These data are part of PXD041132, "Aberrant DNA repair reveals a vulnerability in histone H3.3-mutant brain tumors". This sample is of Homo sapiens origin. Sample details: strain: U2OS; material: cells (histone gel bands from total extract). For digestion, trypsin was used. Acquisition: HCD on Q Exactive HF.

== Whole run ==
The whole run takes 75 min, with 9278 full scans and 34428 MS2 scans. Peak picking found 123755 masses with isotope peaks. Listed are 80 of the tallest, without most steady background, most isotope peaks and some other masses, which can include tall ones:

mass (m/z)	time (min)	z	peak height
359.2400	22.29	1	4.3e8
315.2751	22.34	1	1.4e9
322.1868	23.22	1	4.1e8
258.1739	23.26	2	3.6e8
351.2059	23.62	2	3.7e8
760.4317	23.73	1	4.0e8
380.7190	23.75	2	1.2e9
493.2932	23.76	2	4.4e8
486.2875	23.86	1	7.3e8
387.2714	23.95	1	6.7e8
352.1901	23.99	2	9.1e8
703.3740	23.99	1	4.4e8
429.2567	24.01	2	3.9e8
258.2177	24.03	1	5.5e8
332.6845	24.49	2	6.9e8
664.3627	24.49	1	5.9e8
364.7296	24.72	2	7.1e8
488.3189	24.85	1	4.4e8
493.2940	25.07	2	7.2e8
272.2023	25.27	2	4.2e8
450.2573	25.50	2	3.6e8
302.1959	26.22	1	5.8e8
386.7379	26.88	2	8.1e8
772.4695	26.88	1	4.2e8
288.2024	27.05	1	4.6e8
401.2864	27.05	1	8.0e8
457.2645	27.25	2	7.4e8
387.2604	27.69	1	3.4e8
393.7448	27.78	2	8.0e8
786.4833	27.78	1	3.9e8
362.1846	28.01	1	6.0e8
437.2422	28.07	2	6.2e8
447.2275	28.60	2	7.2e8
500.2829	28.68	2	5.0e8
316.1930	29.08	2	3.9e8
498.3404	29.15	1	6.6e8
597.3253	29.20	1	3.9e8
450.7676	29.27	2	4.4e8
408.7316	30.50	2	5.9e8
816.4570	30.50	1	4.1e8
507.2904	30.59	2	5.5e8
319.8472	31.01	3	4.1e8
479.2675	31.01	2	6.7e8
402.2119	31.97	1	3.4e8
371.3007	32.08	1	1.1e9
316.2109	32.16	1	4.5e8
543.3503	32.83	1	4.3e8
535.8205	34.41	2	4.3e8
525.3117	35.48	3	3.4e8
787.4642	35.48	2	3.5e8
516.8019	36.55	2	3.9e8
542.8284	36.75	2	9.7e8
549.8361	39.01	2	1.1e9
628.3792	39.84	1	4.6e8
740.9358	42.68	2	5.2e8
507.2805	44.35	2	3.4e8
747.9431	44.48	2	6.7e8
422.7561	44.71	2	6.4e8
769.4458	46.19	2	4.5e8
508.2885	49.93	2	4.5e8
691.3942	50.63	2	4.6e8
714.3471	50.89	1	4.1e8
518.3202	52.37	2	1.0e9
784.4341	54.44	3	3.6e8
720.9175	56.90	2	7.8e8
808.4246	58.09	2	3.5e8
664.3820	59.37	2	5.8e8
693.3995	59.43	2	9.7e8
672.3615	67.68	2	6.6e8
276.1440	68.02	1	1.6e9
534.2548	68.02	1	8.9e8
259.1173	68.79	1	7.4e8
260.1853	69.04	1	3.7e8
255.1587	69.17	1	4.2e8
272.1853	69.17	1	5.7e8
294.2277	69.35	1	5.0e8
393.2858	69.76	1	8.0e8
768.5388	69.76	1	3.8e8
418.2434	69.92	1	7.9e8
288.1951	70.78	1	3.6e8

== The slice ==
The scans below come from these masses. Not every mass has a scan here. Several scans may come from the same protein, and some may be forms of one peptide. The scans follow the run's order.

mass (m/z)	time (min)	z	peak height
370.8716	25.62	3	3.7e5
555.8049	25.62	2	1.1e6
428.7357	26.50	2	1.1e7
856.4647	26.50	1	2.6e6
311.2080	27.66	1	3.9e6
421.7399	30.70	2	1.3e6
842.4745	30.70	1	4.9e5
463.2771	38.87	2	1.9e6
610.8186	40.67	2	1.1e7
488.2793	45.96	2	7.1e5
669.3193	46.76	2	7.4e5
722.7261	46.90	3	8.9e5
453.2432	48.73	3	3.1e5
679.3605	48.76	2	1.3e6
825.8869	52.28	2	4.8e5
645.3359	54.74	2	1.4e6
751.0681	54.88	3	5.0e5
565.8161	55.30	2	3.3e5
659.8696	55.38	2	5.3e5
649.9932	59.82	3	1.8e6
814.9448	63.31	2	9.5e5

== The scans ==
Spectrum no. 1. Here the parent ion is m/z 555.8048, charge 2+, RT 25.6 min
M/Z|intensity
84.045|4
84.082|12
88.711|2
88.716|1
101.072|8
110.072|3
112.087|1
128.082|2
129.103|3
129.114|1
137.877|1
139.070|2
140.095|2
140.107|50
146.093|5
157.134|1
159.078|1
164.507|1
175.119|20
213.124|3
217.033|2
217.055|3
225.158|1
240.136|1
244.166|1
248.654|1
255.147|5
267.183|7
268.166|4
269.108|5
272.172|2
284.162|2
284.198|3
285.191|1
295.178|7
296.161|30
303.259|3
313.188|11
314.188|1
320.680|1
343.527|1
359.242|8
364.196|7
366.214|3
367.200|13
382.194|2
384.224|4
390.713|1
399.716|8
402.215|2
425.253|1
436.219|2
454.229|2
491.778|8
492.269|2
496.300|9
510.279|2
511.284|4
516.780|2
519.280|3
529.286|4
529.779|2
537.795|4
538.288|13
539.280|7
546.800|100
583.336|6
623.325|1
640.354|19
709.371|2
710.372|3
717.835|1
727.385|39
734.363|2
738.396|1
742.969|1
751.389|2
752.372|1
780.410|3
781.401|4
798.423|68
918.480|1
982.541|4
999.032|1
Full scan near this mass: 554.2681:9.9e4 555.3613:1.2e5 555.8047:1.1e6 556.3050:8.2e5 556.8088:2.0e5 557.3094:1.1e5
Assigned peaks: {"84.045": "imm(Q-NH3)", "101.072": "a1", "110.072": "imm(H)", "112.087": "imm(R-NH3)", "129.114": "imm(R)", "159.078": "internal AS", "175.119": "y1", "285.191": "a2", "295.178": "b2-H2O", "296.161": "b2-NH3", "313.188": "b2", "320.680": "y5²⁺", "359.242": "y2", "364.196": "y6²⁺", "366.214": "b3-H2O", "367.200": "b3-NH3", "384.224": "b3", "390.713": "y7-H2O²⁺", "399.716": "y7²⁺", "454.229": "b4-NH3", "491.778": "y8²⁺", "496.300": "y3", "546.800": "prec-H2O²⁺", "583.336": "y4", "623.325": "y5-NH3", "640.354": "y5", "709.371": "y6-H2O", "727.385": "y6", "734.363": "b7-H2O", "752.372": "b7", "780.410": "y7-H2O", "781.401": "y7-NH3", "798.423": "y7", "918.480": "b8-H2O", "982.541": "y8"}
Leading candidate: QK(prop)ASGSHK(prop)R (0.90)
Protein: Phosphatidylethanolamine N-methyltransferase (PEMT, Q9UBM1)

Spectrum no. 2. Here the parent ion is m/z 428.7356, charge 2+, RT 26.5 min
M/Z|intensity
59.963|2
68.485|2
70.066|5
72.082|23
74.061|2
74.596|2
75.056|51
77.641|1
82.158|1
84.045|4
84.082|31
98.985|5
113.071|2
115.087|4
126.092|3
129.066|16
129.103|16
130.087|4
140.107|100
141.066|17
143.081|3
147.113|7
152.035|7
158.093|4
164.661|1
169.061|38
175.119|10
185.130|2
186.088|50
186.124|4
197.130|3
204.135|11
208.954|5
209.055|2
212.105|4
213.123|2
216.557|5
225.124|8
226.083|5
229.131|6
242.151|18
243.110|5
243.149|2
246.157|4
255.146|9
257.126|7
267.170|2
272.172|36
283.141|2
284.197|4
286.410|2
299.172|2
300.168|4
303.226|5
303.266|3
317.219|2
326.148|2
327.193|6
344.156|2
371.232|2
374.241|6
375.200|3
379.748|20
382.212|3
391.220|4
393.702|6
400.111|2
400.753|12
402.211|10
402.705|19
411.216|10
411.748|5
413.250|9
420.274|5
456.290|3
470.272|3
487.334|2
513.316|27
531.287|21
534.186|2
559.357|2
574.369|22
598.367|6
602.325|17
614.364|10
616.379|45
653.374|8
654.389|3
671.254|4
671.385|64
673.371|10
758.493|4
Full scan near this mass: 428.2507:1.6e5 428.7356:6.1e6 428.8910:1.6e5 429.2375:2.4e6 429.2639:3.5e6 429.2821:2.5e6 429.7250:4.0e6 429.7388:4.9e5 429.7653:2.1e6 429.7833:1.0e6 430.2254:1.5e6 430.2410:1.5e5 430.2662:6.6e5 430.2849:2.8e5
Assigned peaks: {"70.066": "imm(P)", "74.061": "imm(T)", "84.045": "imm(Q-NH3)", "158.093": "a2", "169.061": "b2-NH3", "175.119": "y1", "186.088": "b2", "226.083": "b3-NH3", "243.110": "b3", "255.146": "y2-NH3", "272.172": "y2", "299.172": "y5-NH3²⁺", "326.148": "b4-H2O", "327.193": "y6-H2O²⁺", "344.156": "b4", "391.220": "y7-H2O²⁺", "456.290": "y3", "513.316": "y4", "614.364": "y5", "653.374": "y6-H2O", "671.385": "y6"}
Leading candidate: GQGTGK(prop)PR (0.90)
Protein: NADPH:adrenodoxin oxidoreductase, mitochondrial (FDXR, P22570)

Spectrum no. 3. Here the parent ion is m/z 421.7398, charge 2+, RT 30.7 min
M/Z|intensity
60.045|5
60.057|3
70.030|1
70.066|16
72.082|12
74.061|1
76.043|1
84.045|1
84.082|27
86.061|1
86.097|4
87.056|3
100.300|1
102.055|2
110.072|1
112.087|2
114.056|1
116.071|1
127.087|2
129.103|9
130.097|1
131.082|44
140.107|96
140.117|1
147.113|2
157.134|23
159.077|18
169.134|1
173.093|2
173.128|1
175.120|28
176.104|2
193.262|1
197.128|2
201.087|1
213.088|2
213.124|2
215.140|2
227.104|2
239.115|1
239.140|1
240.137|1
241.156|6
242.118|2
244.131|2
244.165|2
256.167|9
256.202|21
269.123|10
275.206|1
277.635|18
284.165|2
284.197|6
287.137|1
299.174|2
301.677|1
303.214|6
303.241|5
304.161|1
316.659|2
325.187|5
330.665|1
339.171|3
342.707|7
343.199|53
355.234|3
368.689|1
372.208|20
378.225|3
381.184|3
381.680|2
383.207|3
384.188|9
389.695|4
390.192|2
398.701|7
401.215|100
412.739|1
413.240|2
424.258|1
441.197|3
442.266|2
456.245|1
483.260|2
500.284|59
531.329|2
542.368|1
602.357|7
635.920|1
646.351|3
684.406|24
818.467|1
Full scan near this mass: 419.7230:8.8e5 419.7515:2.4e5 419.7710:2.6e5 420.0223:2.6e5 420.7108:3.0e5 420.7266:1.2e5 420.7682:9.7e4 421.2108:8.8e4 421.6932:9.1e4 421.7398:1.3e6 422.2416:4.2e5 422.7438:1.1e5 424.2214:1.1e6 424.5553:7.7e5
Assigned peaks: {"60.045": "a1", "70.066": "imm(P)", "72.082": "imm(V)", "84.045": "imm(E-H2O)", "102.055": "imm(E)", "112.087": "imm(R-NH3)", "131.082": "a2", "159.077": "b2", "169.134": "internal VP-CO", "175.120": "y1", "197.128": "internal VP", "213.124": "b4-NH3²⁺", "227.104": "internal PE", "256.167": "internal AK(prop)", "256.202": "internal K(prop)V-CO", "284.197": "internal K(prop)V", "287.137": "y2-NH3", "304.161": "y2", "325.187": "b3-H2O", "342.707": "y5²⁺", "343.199": "b3", "355.234": "internal AK(prop)V", "378.225": "y6²⁺", "383.207": "y3-H2O", "384.188": "y3-NH3", "401.215": "y3", "412.739": "prec-H2O²⁺", "424.258": "b4-H2O", "442.266": "b4", "483.260": "y4-NH3", "500.284": "y4", "684.406": "y5"}
Leading candidate: SAK(prop)VPER (0.90)
Protein: Nucleolar and coiled-body phosphoprotein 1 (NOLC1, Q14978)

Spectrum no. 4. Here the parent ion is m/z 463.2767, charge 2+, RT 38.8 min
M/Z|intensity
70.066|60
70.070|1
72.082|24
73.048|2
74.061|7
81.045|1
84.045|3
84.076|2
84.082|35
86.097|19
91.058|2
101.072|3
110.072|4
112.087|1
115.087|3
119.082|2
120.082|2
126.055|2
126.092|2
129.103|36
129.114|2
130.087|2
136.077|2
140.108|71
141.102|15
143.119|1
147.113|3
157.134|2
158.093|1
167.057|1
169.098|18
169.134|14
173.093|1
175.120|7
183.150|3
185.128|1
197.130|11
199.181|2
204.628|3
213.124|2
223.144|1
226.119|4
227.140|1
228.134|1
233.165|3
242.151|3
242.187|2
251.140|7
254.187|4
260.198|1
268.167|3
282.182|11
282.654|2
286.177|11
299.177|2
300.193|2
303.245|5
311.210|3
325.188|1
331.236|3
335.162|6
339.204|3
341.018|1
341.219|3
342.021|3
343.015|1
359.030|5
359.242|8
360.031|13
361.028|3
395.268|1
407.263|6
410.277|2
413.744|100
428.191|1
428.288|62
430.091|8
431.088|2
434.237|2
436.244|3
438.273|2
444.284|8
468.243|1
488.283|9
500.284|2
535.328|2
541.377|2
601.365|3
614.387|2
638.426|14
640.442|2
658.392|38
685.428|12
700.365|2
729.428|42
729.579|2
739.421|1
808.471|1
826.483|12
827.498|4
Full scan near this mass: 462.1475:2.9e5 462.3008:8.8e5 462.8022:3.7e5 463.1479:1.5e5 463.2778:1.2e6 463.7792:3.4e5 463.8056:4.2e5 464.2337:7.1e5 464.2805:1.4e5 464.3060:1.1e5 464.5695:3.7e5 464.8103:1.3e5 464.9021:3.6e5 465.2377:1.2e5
Assigned peaks: {"70.066": "imm(P)", "72.082": "imm(V)", "84.045": "imm(E-H2O)", "86.097": "imm(L/I)", "112.087": "imm(R-NH3)", "129.114": "imm(R)", "141.102": "internal PA-CO", "158.093": "y1-NH3", "169.098": "internal PA", "169.134": "a2", "175.120": "y1", "197.130": "b2", "226.119": "internal PAG", "242.151": "internal AGL", "268.167": "b3", "325.188": "b4", "339.204": "internal PAGL", "359.242": "y2", "410.277": "a5", "413.744": "y7²⁺", "438.273": "b5", "488.283": "y3", "601.365": "y4", "658.392": "y5", "729.428": "y6", "808.471": "y7-H2O", "826.483": "y7"}
Leading candidate: VPAGLEK(prop)R (0.90)
Protein: D-dopachrome decarboxylase (DDT, P30046) (or a close relative)

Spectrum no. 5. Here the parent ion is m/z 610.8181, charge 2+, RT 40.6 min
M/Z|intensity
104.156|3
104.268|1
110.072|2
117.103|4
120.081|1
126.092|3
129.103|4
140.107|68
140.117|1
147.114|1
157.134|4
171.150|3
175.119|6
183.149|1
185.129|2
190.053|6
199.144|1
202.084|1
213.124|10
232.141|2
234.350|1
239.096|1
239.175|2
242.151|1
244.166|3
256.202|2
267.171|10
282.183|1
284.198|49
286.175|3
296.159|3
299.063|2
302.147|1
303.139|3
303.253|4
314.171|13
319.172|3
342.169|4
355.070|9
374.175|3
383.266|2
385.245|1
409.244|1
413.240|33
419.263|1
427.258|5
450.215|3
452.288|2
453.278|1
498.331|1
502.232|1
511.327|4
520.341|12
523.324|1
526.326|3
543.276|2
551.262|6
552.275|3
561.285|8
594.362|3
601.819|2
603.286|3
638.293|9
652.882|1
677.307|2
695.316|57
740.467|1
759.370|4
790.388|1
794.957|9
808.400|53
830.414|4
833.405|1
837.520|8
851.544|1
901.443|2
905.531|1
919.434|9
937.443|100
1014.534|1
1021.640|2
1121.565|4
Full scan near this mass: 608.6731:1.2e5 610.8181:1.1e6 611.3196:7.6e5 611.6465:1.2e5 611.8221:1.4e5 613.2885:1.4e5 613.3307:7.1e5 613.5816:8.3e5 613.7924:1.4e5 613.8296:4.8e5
Assigned peaks: {"175.119": "y1", "232.141": "y2", "256.202": "a2", "267.171": "b2-NH3", "284.198": "b2", "286.175": "internal K(prop)E-CO", "296.159": "internal K(prop)E-H2O", "302.147": "y3-NH3", "314.171": "internal K(prop)E", "319.172": "y3", "385.245": "a3", "409.244": "internal K(prop)EI-H2O", "413.240": "b3", "427.258": "internal K(prop)EI", "450.215": "y4", "498.331": "a4", "526.326": "b4", "551.262": "y5", "552.275": "y10-H2O²⁺", "561.285": "y10²⁺", "601.819": "prec-H2O²⁺", "638.293": "y6", "677.307": "y7-H2O", "695.316": "y7", "790.388": "y8-H2O", "808.400": "y8", "919.434": "y9-H2O", "937.443": "y9", "1121.565": "y10"}
Leading candidate: VK(prop)EIGSTMSGR (0.90)
Protein: Isoform 2 of Histone deacetylase complex subunit SAP18 (SAP18, O00422-2) (or a close relative)

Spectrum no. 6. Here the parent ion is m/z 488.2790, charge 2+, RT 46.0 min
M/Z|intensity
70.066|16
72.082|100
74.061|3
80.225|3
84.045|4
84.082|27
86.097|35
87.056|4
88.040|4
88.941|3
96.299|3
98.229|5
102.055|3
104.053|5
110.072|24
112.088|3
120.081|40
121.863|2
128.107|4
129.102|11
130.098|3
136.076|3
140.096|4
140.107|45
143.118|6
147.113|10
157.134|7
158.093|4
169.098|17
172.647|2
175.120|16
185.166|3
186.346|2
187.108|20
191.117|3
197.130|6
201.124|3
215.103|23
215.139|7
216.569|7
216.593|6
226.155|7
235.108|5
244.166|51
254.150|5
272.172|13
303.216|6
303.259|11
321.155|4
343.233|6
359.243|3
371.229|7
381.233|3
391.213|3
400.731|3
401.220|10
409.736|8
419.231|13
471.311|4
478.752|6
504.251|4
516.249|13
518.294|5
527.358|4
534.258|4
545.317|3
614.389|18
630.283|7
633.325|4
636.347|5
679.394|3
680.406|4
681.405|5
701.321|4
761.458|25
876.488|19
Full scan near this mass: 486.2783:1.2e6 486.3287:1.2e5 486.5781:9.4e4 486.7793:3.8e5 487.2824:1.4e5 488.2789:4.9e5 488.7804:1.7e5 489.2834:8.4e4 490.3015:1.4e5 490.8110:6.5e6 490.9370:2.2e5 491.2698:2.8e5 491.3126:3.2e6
Assigned peaks: {"70.066": "imm(P)", "72.082": "imm(V)", "84.082": "imm(K-NH3)", "88.040": "imm(D)", "120.081": "imm(F)", "129.102": "y1-H2O", "147.113": "y1", "187.108": "a2", "197.130": "internal VP", "215.103": "b2", "226.155": "y2-H2O", "235.108": "internal FS", "244.166": "y2", "343.233": "y3", "371.229": "internal SK(prop)V", "381.233": "y6²⁺", "401.220": "internal FSK(prop)-H2O", "419.231": "internal FSK(prop)", "527.358": "y4", "534.258": "internal DFSK(prop)", "614.389": "y5", "633.325": "b5", "761.458": "y6", "876.488": "y7"}
Leading candidate: VDFSK(prop)VPK (0.90)
Protein: Acetyl-CoA acetyltransferase, mitochondrial (ACAT1, P24752)

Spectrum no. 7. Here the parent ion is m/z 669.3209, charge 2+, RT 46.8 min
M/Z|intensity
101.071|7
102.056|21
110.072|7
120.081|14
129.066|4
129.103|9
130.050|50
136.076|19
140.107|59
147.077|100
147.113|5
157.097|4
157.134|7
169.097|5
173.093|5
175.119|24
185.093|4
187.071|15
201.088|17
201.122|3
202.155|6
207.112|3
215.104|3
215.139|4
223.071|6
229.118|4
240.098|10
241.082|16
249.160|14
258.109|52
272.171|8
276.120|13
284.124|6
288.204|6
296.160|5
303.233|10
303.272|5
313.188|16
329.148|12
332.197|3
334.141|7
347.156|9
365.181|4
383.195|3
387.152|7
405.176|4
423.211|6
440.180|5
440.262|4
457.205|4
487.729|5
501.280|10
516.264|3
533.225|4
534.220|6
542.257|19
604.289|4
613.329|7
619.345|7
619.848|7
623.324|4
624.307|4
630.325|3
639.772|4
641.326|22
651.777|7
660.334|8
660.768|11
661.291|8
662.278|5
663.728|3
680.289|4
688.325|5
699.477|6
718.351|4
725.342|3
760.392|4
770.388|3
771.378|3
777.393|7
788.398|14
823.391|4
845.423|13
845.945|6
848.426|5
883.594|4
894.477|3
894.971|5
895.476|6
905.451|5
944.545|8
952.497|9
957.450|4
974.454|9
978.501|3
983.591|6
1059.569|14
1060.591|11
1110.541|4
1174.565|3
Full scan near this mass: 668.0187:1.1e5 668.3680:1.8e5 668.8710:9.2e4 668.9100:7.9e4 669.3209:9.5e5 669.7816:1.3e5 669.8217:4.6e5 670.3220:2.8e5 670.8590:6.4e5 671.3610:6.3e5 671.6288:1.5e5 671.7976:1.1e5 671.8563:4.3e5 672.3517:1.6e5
Assigned peaks: nothing assigned
Leading candidate: not identified

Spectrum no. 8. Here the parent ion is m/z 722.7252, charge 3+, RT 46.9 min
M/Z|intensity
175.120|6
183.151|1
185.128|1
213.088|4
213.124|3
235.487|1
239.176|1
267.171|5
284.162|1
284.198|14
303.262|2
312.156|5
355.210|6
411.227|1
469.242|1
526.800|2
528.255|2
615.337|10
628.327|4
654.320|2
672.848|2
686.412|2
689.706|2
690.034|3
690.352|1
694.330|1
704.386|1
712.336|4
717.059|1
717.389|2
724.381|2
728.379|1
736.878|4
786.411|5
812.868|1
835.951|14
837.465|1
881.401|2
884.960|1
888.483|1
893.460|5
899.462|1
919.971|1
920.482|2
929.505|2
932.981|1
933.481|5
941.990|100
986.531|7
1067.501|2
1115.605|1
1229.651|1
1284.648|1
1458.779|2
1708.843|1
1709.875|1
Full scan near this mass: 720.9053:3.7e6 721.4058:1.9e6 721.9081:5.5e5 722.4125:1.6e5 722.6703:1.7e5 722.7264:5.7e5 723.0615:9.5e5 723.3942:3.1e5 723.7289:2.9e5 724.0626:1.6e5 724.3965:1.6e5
Assigned peaks: {"175.120": "y1", "213.088": "internal PD", "267.171": "b2-NH3", "284.198": "b2", "312.156": "internal PDV", "411.227": "internal PDVV", "615.337": "y9²⁺", "628.327": "y15³⁺", "672.848": "y10²⁺", "686.412": "y5", "689.706": "y16³⁺", "717.059": "prec-NH3³⁺", "717.389": "prec-NH3³⁺ iso1", "736.878": "y11²⁺", "786.411": "y12²⁺", "835.951": "y13²⁺", "884.960": "y14-NH3²⁺", "893.460": "y14²⁺", "899.462": "y7-NH3", "920.482": "b8-NH3", "932.981": "y15-H2O²⁺", "933.481": "y15-NH3²⁺", "941.990": "y15²⁺", "1229.651": "y9"}
Leading candidate: VK(prop)PDVVQDK(prop)ETERNLQR (0.90)
Protein: RRP15-like protein (RRP15, Q9Y3B9)

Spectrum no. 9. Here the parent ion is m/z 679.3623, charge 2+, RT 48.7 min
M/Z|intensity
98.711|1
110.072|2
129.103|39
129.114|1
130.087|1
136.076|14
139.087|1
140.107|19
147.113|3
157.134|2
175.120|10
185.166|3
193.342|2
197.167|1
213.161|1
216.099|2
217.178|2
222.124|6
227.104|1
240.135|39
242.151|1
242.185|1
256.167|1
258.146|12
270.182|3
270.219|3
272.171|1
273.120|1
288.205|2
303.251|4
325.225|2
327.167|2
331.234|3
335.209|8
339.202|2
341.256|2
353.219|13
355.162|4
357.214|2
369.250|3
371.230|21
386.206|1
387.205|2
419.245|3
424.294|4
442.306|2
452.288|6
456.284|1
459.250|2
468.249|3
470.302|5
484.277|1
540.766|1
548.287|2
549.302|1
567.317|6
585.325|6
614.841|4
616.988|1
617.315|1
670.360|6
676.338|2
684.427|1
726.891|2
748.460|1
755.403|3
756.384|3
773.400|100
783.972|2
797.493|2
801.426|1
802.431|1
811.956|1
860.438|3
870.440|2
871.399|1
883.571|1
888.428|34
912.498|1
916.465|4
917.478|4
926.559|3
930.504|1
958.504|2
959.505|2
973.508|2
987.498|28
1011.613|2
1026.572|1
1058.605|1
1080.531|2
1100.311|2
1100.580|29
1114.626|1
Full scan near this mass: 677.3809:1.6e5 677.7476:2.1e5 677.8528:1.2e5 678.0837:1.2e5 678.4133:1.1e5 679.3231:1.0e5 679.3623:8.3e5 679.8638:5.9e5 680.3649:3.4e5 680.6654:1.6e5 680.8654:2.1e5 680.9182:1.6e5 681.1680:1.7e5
Assigned peaks: {"129.114": "imm(R)", "175.120": "y1", "185.166": "internal LV-CO", "213.161": "internal LV", "240.135": "b2-H2O", "242.185": "internal KL", "258.146": "b2", "288.205": "y2", "341.256": "internal KLV", "353.219": "b3-H2O", "355.162": "internal PQE", "371.230": "b3", "387.205": "y6²⁺", "419.245": "y3", "442.306": "a4", "452.288": "b4-H2O", "456.284": "internal KLVD", "470.302": "b4", "548.287": "y4", "567.317": "b5-H2O", "585.325": "b5", "614.841": "y10²⁺", "670.360": "prec-H2O²⁺", "676.338": "y5", "756.384": "y6-NH3", "773.400": "y6", "871.399": "y7-NH3", "888.428": "y7", "987.498": "y8", "1100.580": "y9"}
Leading candidate: EKLVDPQEMLR (0.99)
Protein: NADPH:adrenodoxin oxidoreductase, mitochondrial (FDXR, P22570)

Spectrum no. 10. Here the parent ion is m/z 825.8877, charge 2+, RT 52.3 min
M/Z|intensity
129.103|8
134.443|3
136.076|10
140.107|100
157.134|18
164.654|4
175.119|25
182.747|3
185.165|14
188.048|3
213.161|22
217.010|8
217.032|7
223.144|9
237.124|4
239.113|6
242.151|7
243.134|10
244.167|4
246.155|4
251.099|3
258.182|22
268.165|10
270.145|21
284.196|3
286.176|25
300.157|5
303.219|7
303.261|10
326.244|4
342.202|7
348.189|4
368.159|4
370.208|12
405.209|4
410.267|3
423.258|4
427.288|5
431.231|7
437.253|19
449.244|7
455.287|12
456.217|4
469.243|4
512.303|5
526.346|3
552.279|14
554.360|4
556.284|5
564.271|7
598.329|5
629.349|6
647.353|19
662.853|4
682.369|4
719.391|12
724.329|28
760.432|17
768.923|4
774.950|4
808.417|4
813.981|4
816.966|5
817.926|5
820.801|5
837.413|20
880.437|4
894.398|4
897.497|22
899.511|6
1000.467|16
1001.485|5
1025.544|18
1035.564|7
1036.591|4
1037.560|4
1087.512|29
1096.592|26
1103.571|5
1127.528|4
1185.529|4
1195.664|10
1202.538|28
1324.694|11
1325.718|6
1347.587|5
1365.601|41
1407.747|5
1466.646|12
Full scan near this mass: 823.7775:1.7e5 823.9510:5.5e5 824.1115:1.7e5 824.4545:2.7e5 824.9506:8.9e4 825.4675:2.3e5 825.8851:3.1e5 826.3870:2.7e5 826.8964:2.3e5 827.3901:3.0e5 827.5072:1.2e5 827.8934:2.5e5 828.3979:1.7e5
Assigned peaks: {"136.076": "imm(Y)", "157.134": "a1", "175.119": "y1", "258.182": "a2", "268.165": "b2-H2O", "286.176": "b2", "431.231": "b3-H2O", "437.253": "y3", "449.244": "b3", "552.279": "y4", "564.271": "b4", "724.329": "y6", "837.413": "y7", "1000.467": "y8", "1087.512": "y9", "1202.538": "y10", "1347.587": "y11-H2O", "1365.601": "y11", "1466.646": "y12"}
Leading candidate: K(prop)TYDSYLGDDYVR (0.90)
Protein: Serotransferrin (TF, Q29443, Bos taurus), a common contaminant

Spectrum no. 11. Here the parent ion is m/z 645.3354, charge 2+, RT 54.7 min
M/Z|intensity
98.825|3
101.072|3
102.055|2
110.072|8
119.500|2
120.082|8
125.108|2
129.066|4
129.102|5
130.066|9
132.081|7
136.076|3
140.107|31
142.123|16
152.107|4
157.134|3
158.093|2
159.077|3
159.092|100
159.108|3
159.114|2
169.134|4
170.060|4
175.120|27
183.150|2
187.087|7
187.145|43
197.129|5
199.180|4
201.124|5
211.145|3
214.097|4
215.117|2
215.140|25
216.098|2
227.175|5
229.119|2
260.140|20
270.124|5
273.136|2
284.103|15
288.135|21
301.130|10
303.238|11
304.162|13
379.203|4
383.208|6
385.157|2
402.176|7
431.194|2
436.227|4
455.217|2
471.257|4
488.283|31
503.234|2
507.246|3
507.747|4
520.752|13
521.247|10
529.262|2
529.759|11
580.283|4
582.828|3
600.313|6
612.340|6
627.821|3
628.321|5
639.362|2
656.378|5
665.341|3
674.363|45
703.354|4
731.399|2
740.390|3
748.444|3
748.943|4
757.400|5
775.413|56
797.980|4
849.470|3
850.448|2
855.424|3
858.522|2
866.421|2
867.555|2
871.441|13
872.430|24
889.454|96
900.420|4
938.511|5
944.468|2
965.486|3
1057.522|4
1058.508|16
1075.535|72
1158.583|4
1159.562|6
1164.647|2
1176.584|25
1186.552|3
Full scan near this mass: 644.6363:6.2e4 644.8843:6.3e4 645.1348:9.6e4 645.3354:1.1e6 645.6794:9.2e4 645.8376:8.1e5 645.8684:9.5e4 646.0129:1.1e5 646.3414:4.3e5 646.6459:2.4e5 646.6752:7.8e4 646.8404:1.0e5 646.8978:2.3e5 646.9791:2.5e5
Assigned peaks: {"102.055": "imm(E)", "158.093": "y1-NH3", "159.092": "imm(W)", "175.120": "y1", "187.145": "a2", "197.129": "b2-H2O", "215.140": "b2", "216.098": "internal NT", "260.140": "internal TW-CO", "270.124": "internal TW-H2O", "273.136": "internal WN-CO", "288.135": "internal TW", "301.130": "internal WN", "304.162": "y2", "379.203": "y5-H2O²⁺", "383.208": "b3-H2O", "402.176": "internal TWN", "436.227": "y6-H2O²⁺", "471.257": "y3-NH3", "488.283": "y3", "529.262": "y7-H2O²⁺", "529.759": "y7-NH3²⁺", "580.283": "y8-NH3²⁺", "674.363": "y4", "757.400": "y5-H2O", "775.413": "y5", "871.441": "y6-H2O", "872.430": "y6-NH3", "889.454": "y6", "1057.522": "y7-H2O", "1058.508": "y7-NH3", "1075.535": "y7", "1159.562": "y8-NH3", "1176.584": "y8"}
Leading candidate: ITWNTWK(prop)ER (0.90)
Protein: NIF3-like protein 1 (NIF3L1, Q9GZT8)

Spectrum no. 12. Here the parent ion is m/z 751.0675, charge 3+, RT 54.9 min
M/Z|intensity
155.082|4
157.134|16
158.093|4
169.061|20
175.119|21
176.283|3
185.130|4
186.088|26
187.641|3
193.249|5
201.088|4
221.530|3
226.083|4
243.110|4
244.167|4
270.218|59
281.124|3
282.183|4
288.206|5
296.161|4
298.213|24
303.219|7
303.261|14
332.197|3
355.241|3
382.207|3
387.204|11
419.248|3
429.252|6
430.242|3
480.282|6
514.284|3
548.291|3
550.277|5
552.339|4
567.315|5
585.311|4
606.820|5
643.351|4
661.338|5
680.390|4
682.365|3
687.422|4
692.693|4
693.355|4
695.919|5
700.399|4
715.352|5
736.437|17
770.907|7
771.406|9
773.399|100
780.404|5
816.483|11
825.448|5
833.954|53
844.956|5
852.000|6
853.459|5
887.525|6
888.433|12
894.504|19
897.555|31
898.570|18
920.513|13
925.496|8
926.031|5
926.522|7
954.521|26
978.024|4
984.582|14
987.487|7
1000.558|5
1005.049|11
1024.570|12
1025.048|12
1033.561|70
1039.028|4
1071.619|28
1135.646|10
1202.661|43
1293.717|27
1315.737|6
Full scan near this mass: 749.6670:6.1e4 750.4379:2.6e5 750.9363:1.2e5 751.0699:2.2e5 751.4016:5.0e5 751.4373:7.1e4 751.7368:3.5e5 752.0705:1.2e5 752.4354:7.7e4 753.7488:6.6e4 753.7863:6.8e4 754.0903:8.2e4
Against scan 2, the neutral mass is about 1394.72 Da heavier. Recurring here: scan 2's b2, b3 and y1.
Assigned peaks: {"158.093": "a2", "169.061": "b2-NH3", "175.119": "y1", "186.088": "b2", "226.083": "b3-NH3", "243.110": "b3", "270.218": "internal K(prop)L-CO", "282.183": "internal K(prop)P", "288.206": "y2", "298.213": "internal K(prop)L", "387.204": "y6²⁺", "419.248": "y3", "548.291": "y4", "567.315": "b10-H2O²⁺", "682.365": "b7", "773.399": "y6", "825.448": "y13-NH3²⁺", "833.954": "y13²⁺", "888.433": "y7", "954.521": "y15²⁺", "987.487": "y8", "1005.049": "y16²⁺", "1024.570": "y17-H2O²⁺", "1025.048": "y17-NH3²⁺", "1033.561": "y17²⁺", "1039.028": "b18²⁺"}
Leading candidate: GQGTGK(prop)PREK(prop)LVDPQEMLR (0.90)
Protein: NADPH:adrenodoxin oxidoreductase, mitochondrial (FDXR, P22570)

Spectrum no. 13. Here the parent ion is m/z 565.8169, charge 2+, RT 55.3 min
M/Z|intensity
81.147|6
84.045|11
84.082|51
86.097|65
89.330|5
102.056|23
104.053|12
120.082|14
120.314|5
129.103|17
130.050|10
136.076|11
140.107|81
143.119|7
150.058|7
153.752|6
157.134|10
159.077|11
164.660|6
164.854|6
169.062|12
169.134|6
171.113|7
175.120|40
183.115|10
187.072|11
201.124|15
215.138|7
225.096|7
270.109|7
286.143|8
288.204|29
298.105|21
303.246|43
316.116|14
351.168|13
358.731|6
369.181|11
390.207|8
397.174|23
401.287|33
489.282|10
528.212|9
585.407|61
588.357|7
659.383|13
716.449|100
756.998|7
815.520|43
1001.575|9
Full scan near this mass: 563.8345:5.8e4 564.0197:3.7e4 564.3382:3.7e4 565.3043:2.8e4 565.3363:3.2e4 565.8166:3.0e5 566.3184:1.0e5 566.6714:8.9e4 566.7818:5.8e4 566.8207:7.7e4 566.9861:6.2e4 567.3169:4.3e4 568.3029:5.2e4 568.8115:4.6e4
Assigned peaks: {"84.045": "imm(E-H2O)", "86.097": "imm(L/I)", "102.056": "a1", "104.053": "imm(M)", "159.077": "a2", "169.062": "b2-H2O", "175.120": "y1", "187.072": "b2", "286.143": "internal GEV", "288.204": "y2", "298.105": "b3-H2O", "316.116": "b3", "358.731": "y5²⁺", "397.174": "b4-H2O", "401.287": "y3", "528.212": "b5-H2O", "585.407": "y4", "716.449": "y5", "815.520": "y6", "1001.575": "y8"}
Leading candidate: EGEVMK(prop)LLR (0.90)
Protein: Mitochondrial disaggregase (CLPB, Q9H078)

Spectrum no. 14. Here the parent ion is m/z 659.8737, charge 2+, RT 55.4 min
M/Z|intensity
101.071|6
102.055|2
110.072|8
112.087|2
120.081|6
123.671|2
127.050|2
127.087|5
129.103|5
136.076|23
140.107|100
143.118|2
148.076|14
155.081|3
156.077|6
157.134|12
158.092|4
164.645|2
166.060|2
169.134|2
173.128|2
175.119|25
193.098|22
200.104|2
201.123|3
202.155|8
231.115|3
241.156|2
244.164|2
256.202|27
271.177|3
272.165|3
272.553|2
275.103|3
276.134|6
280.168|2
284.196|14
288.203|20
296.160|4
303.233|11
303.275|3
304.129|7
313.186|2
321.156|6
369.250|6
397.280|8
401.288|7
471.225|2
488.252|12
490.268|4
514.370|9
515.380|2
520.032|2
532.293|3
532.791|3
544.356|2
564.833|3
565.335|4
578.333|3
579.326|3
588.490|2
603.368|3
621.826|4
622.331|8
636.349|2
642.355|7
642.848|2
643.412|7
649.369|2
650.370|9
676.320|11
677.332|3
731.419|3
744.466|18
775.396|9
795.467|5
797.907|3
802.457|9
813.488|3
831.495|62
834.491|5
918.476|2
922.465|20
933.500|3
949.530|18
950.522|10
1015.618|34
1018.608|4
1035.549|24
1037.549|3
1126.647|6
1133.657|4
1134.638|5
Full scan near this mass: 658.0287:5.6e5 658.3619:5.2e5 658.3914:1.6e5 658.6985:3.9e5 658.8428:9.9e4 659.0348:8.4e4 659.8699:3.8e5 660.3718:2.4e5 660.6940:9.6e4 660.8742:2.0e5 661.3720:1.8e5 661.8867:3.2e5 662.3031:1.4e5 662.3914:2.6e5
Assigned peaks: {"102.055": "imm(E)", "112.087": "imm(R-NH3)", "120.081": "imm(F)", "157.134": "a1", "158.092": "y1-NH3", "175.119": "y1", "256.202": "a2", "271.177": "y2-NH3", "284.196": "b2", "288.203": "y2", "397.280": "b3", "490.268": "y4", "544.356": "b4", "643.412": "b5", "676.320": "y6", "775.396": "y7", "922.465": "y8", "1035.549": "y9", "1134.638": "y10"}
Leading candidate: K(prop)VLFVGESDIR (0.90)
Protein: HCLS1-binding protein 3 (HS1BP3, Q53T59)

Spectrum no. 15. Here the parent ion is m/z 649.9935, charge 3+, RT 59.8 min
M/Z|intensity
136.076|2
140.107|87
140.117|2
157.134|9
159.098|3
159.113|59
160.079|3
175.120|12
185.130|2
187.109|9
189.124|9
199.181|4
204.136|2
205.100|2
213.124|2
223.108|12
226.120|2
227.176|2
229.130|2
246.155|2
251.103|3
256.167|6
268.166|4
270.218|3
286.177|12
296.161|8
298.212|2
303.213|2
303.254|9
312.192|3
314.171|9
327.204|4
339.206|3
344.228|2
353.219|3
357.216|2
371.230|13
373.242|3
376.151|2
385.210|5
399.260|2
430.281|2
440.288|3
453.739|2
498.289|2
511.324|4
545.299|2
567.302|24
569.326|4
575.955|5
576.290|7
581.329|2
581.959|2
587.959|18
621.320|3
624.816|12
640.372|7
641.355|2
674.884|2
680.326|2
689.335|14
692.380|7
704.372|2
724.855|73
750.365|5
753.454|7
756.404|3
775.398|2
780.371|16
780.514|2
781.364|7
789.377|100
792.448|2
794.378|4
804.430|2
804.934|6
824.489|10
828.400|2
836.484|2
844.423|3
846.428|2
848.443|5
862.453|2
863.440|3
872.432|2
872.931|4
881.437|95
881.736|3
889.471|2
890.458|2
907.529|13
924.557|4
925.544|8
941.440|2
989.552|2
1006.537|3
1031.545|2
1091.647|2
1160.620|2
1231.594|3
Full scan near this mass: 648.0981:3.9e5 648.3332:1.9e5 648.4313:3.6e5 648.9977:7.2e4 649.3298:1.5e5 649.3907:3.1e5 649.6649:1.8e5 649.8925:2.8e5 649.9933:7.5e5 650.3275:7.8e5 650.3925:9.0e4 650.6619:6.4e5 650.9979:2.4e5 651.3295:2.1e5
Assigned peaks: {"159.113": "a2", "175.120": "y1", "187.109": "b2", "229.130": "y2-NH3", "246.155": "y2", "286.177": "internal K(prop)E-CO", "296.161": "internal K(prop)E-H2O", "314.171": "internal K(prop)E", "353.219": "b3-H2O", "371.230": "b3", "385.210": "internal K(prop)EA", "453.739": "y7²⁺", "567.302": "y9²⁺", "587.959": "y14³⁺", "621.320": "y5", "624.816": "y10²⁺", "680.326": "y11-H2O²⁺", "689.335": "y11²⁺", "724.855": "y12²⁺", "750.365": "y6", "780.371": "y13-H2O²⁺", "789.377": "y13²⁺", "872.432": "y14-H2O²⁺", "872.931": "y14-NH3²⁺", "881.437": "y14²⁺", "1231.594": "y10-NH3"}
Leading candidate: SVK(prop)EAEDNIREMLMAR (0.90)
Protein: Prefoldin subunit 1 (PFDN1, O60925)

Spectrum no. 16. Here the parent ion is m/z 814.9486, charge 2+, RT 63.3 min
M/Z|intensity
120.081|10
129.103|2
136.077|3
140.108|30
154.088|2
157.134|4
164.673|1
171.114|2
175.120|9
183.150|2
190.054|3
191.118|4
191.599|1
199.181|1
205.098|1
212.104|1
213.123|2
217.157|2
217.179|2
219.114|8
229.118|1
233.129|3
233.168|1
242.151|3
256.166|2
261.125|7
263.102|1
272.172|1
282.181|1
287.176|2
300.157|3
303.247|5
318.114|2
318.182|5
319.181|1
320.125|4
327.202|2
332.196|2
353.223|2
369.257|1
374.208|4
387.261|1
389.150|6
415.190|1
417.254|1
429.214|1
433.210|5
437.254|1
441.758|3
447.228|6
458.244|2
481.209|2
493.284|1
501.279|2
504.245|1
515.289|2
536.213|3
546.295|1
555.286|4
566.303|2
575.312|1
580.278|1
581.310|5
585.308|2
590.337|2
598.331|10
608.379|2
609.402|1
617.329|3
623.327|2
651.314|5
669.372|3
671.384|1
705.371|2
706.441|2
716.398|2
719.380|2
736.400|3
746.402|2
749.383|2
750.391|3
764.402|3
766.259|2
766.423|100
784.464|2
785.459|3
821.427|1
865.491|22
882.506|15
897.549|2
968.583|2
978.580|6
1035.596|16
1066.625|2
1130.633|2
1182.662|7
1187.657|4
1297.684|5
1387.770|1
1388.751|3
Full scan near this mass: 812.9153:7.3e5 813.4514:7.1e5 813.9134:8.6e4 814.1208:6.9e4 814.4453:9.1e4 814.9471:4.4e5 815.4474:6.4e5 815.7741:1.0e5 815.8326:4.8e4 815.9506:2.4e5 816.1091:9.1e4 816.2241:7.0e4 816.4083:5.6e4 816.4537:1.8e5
Assigned peaks: {"120.081": "imm(F)", "171.114": "internal GL", "175.120": "y1", "191.118": "a2", "205.098": "internal FG", "219.114": "b2", "229.118": "internal LD", "263.102": "internal DF", "300.157": "internal ALD", "318.182": "internal FGL", "320.125": "internal DFG", "332.196": "b3", "417.254": "internal FGLV", "429.214": "b4-H2O", "433.210": "internal LDFG", "447.228": "b4", "501.279": "y5", "581.310": "y6-NH3", "598.331": "y6", "651.314": "b6", "669.372": "y7", "736.400": "a7", "746.402": "b7-H2O", "749.383": "y8-NH3", "764.402": "b7", "766.423": "y8", "865.491": "y9", "978.580": "y10", "1035.596": "y11", "1182.662": "y12", "1297.684": "y13"}
Leading candidate: FALDFGLVPAPPAGTR (0.90)
Protein: Trans-3-hydroxy-L-proline dehydratase (L3HYPDH, Q96EM0)

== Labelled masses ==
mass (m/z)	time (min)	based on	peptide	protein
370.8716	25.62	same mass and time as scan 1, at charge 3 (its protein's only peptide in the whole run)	QK(prop)ASGSHK(prop)R	PEMT (rests on one peptide)
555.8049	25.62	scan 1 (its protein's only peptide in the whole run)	QK(prop)ASGSHK(prop)R	PEMT (rests on one peptide)
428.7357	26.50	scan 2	GQGTGK(prop)PR	FDXR
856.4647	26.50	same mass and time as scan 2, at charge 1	GQGTGK(prop)PR	FDXR
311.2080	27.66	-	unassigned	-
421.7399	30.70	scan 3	SAK(prop)VPER	NOLC1
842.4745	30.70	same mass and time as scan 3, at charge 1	SAK(prop)VPER	NOLC1
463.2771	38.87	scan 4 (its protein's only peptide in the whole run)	VPAGLEK(prop)R	DDT (or a close relative) (rests on one peptide)
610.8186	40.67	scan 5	VK(prop)EIGSTMSGR	SAP18 (or a close relative)
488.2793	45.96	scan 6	VDFSK(prop)VPK	ACAT1
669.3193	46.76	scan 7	unassigned	-
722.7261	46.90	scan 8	VK(prop)PDVVQDK(prop)ETERNLQR	RRP15
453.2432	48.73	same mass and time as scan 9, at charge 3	EKLVDPQEMLR	FDXR
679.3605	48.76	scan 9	EKLVDPQEMLR	FDXR
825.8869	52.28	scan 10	K(prop)TYDSYLGDDYVR	TF of Bos taurus, a contaminant
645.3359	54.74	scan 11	ITWNTWK(prop)ER	NIF3L1
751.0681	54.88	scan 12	GQGTGK(prop)PREK(prop)LVDPQEMLR	FDXR
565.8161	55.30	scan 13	EGEVMK(prop)LLR	CLPB
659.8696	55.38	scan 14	K(prop)VLFVGESDIR	HS1BP3
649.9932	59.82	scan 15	SVK(prop)EAEDNIREMLMAR	PFDN1
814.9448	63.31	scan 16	FALDFGLVPAPPAGTR	L3HYPDH

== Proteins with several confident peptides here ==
- Scans 2, 9 and 12: 3 peptides of NADPH:adrenodoxin oxidoreductase, mitochondrial (FDXR, P22570). These scans cover residues 469-487 of its 491 residues.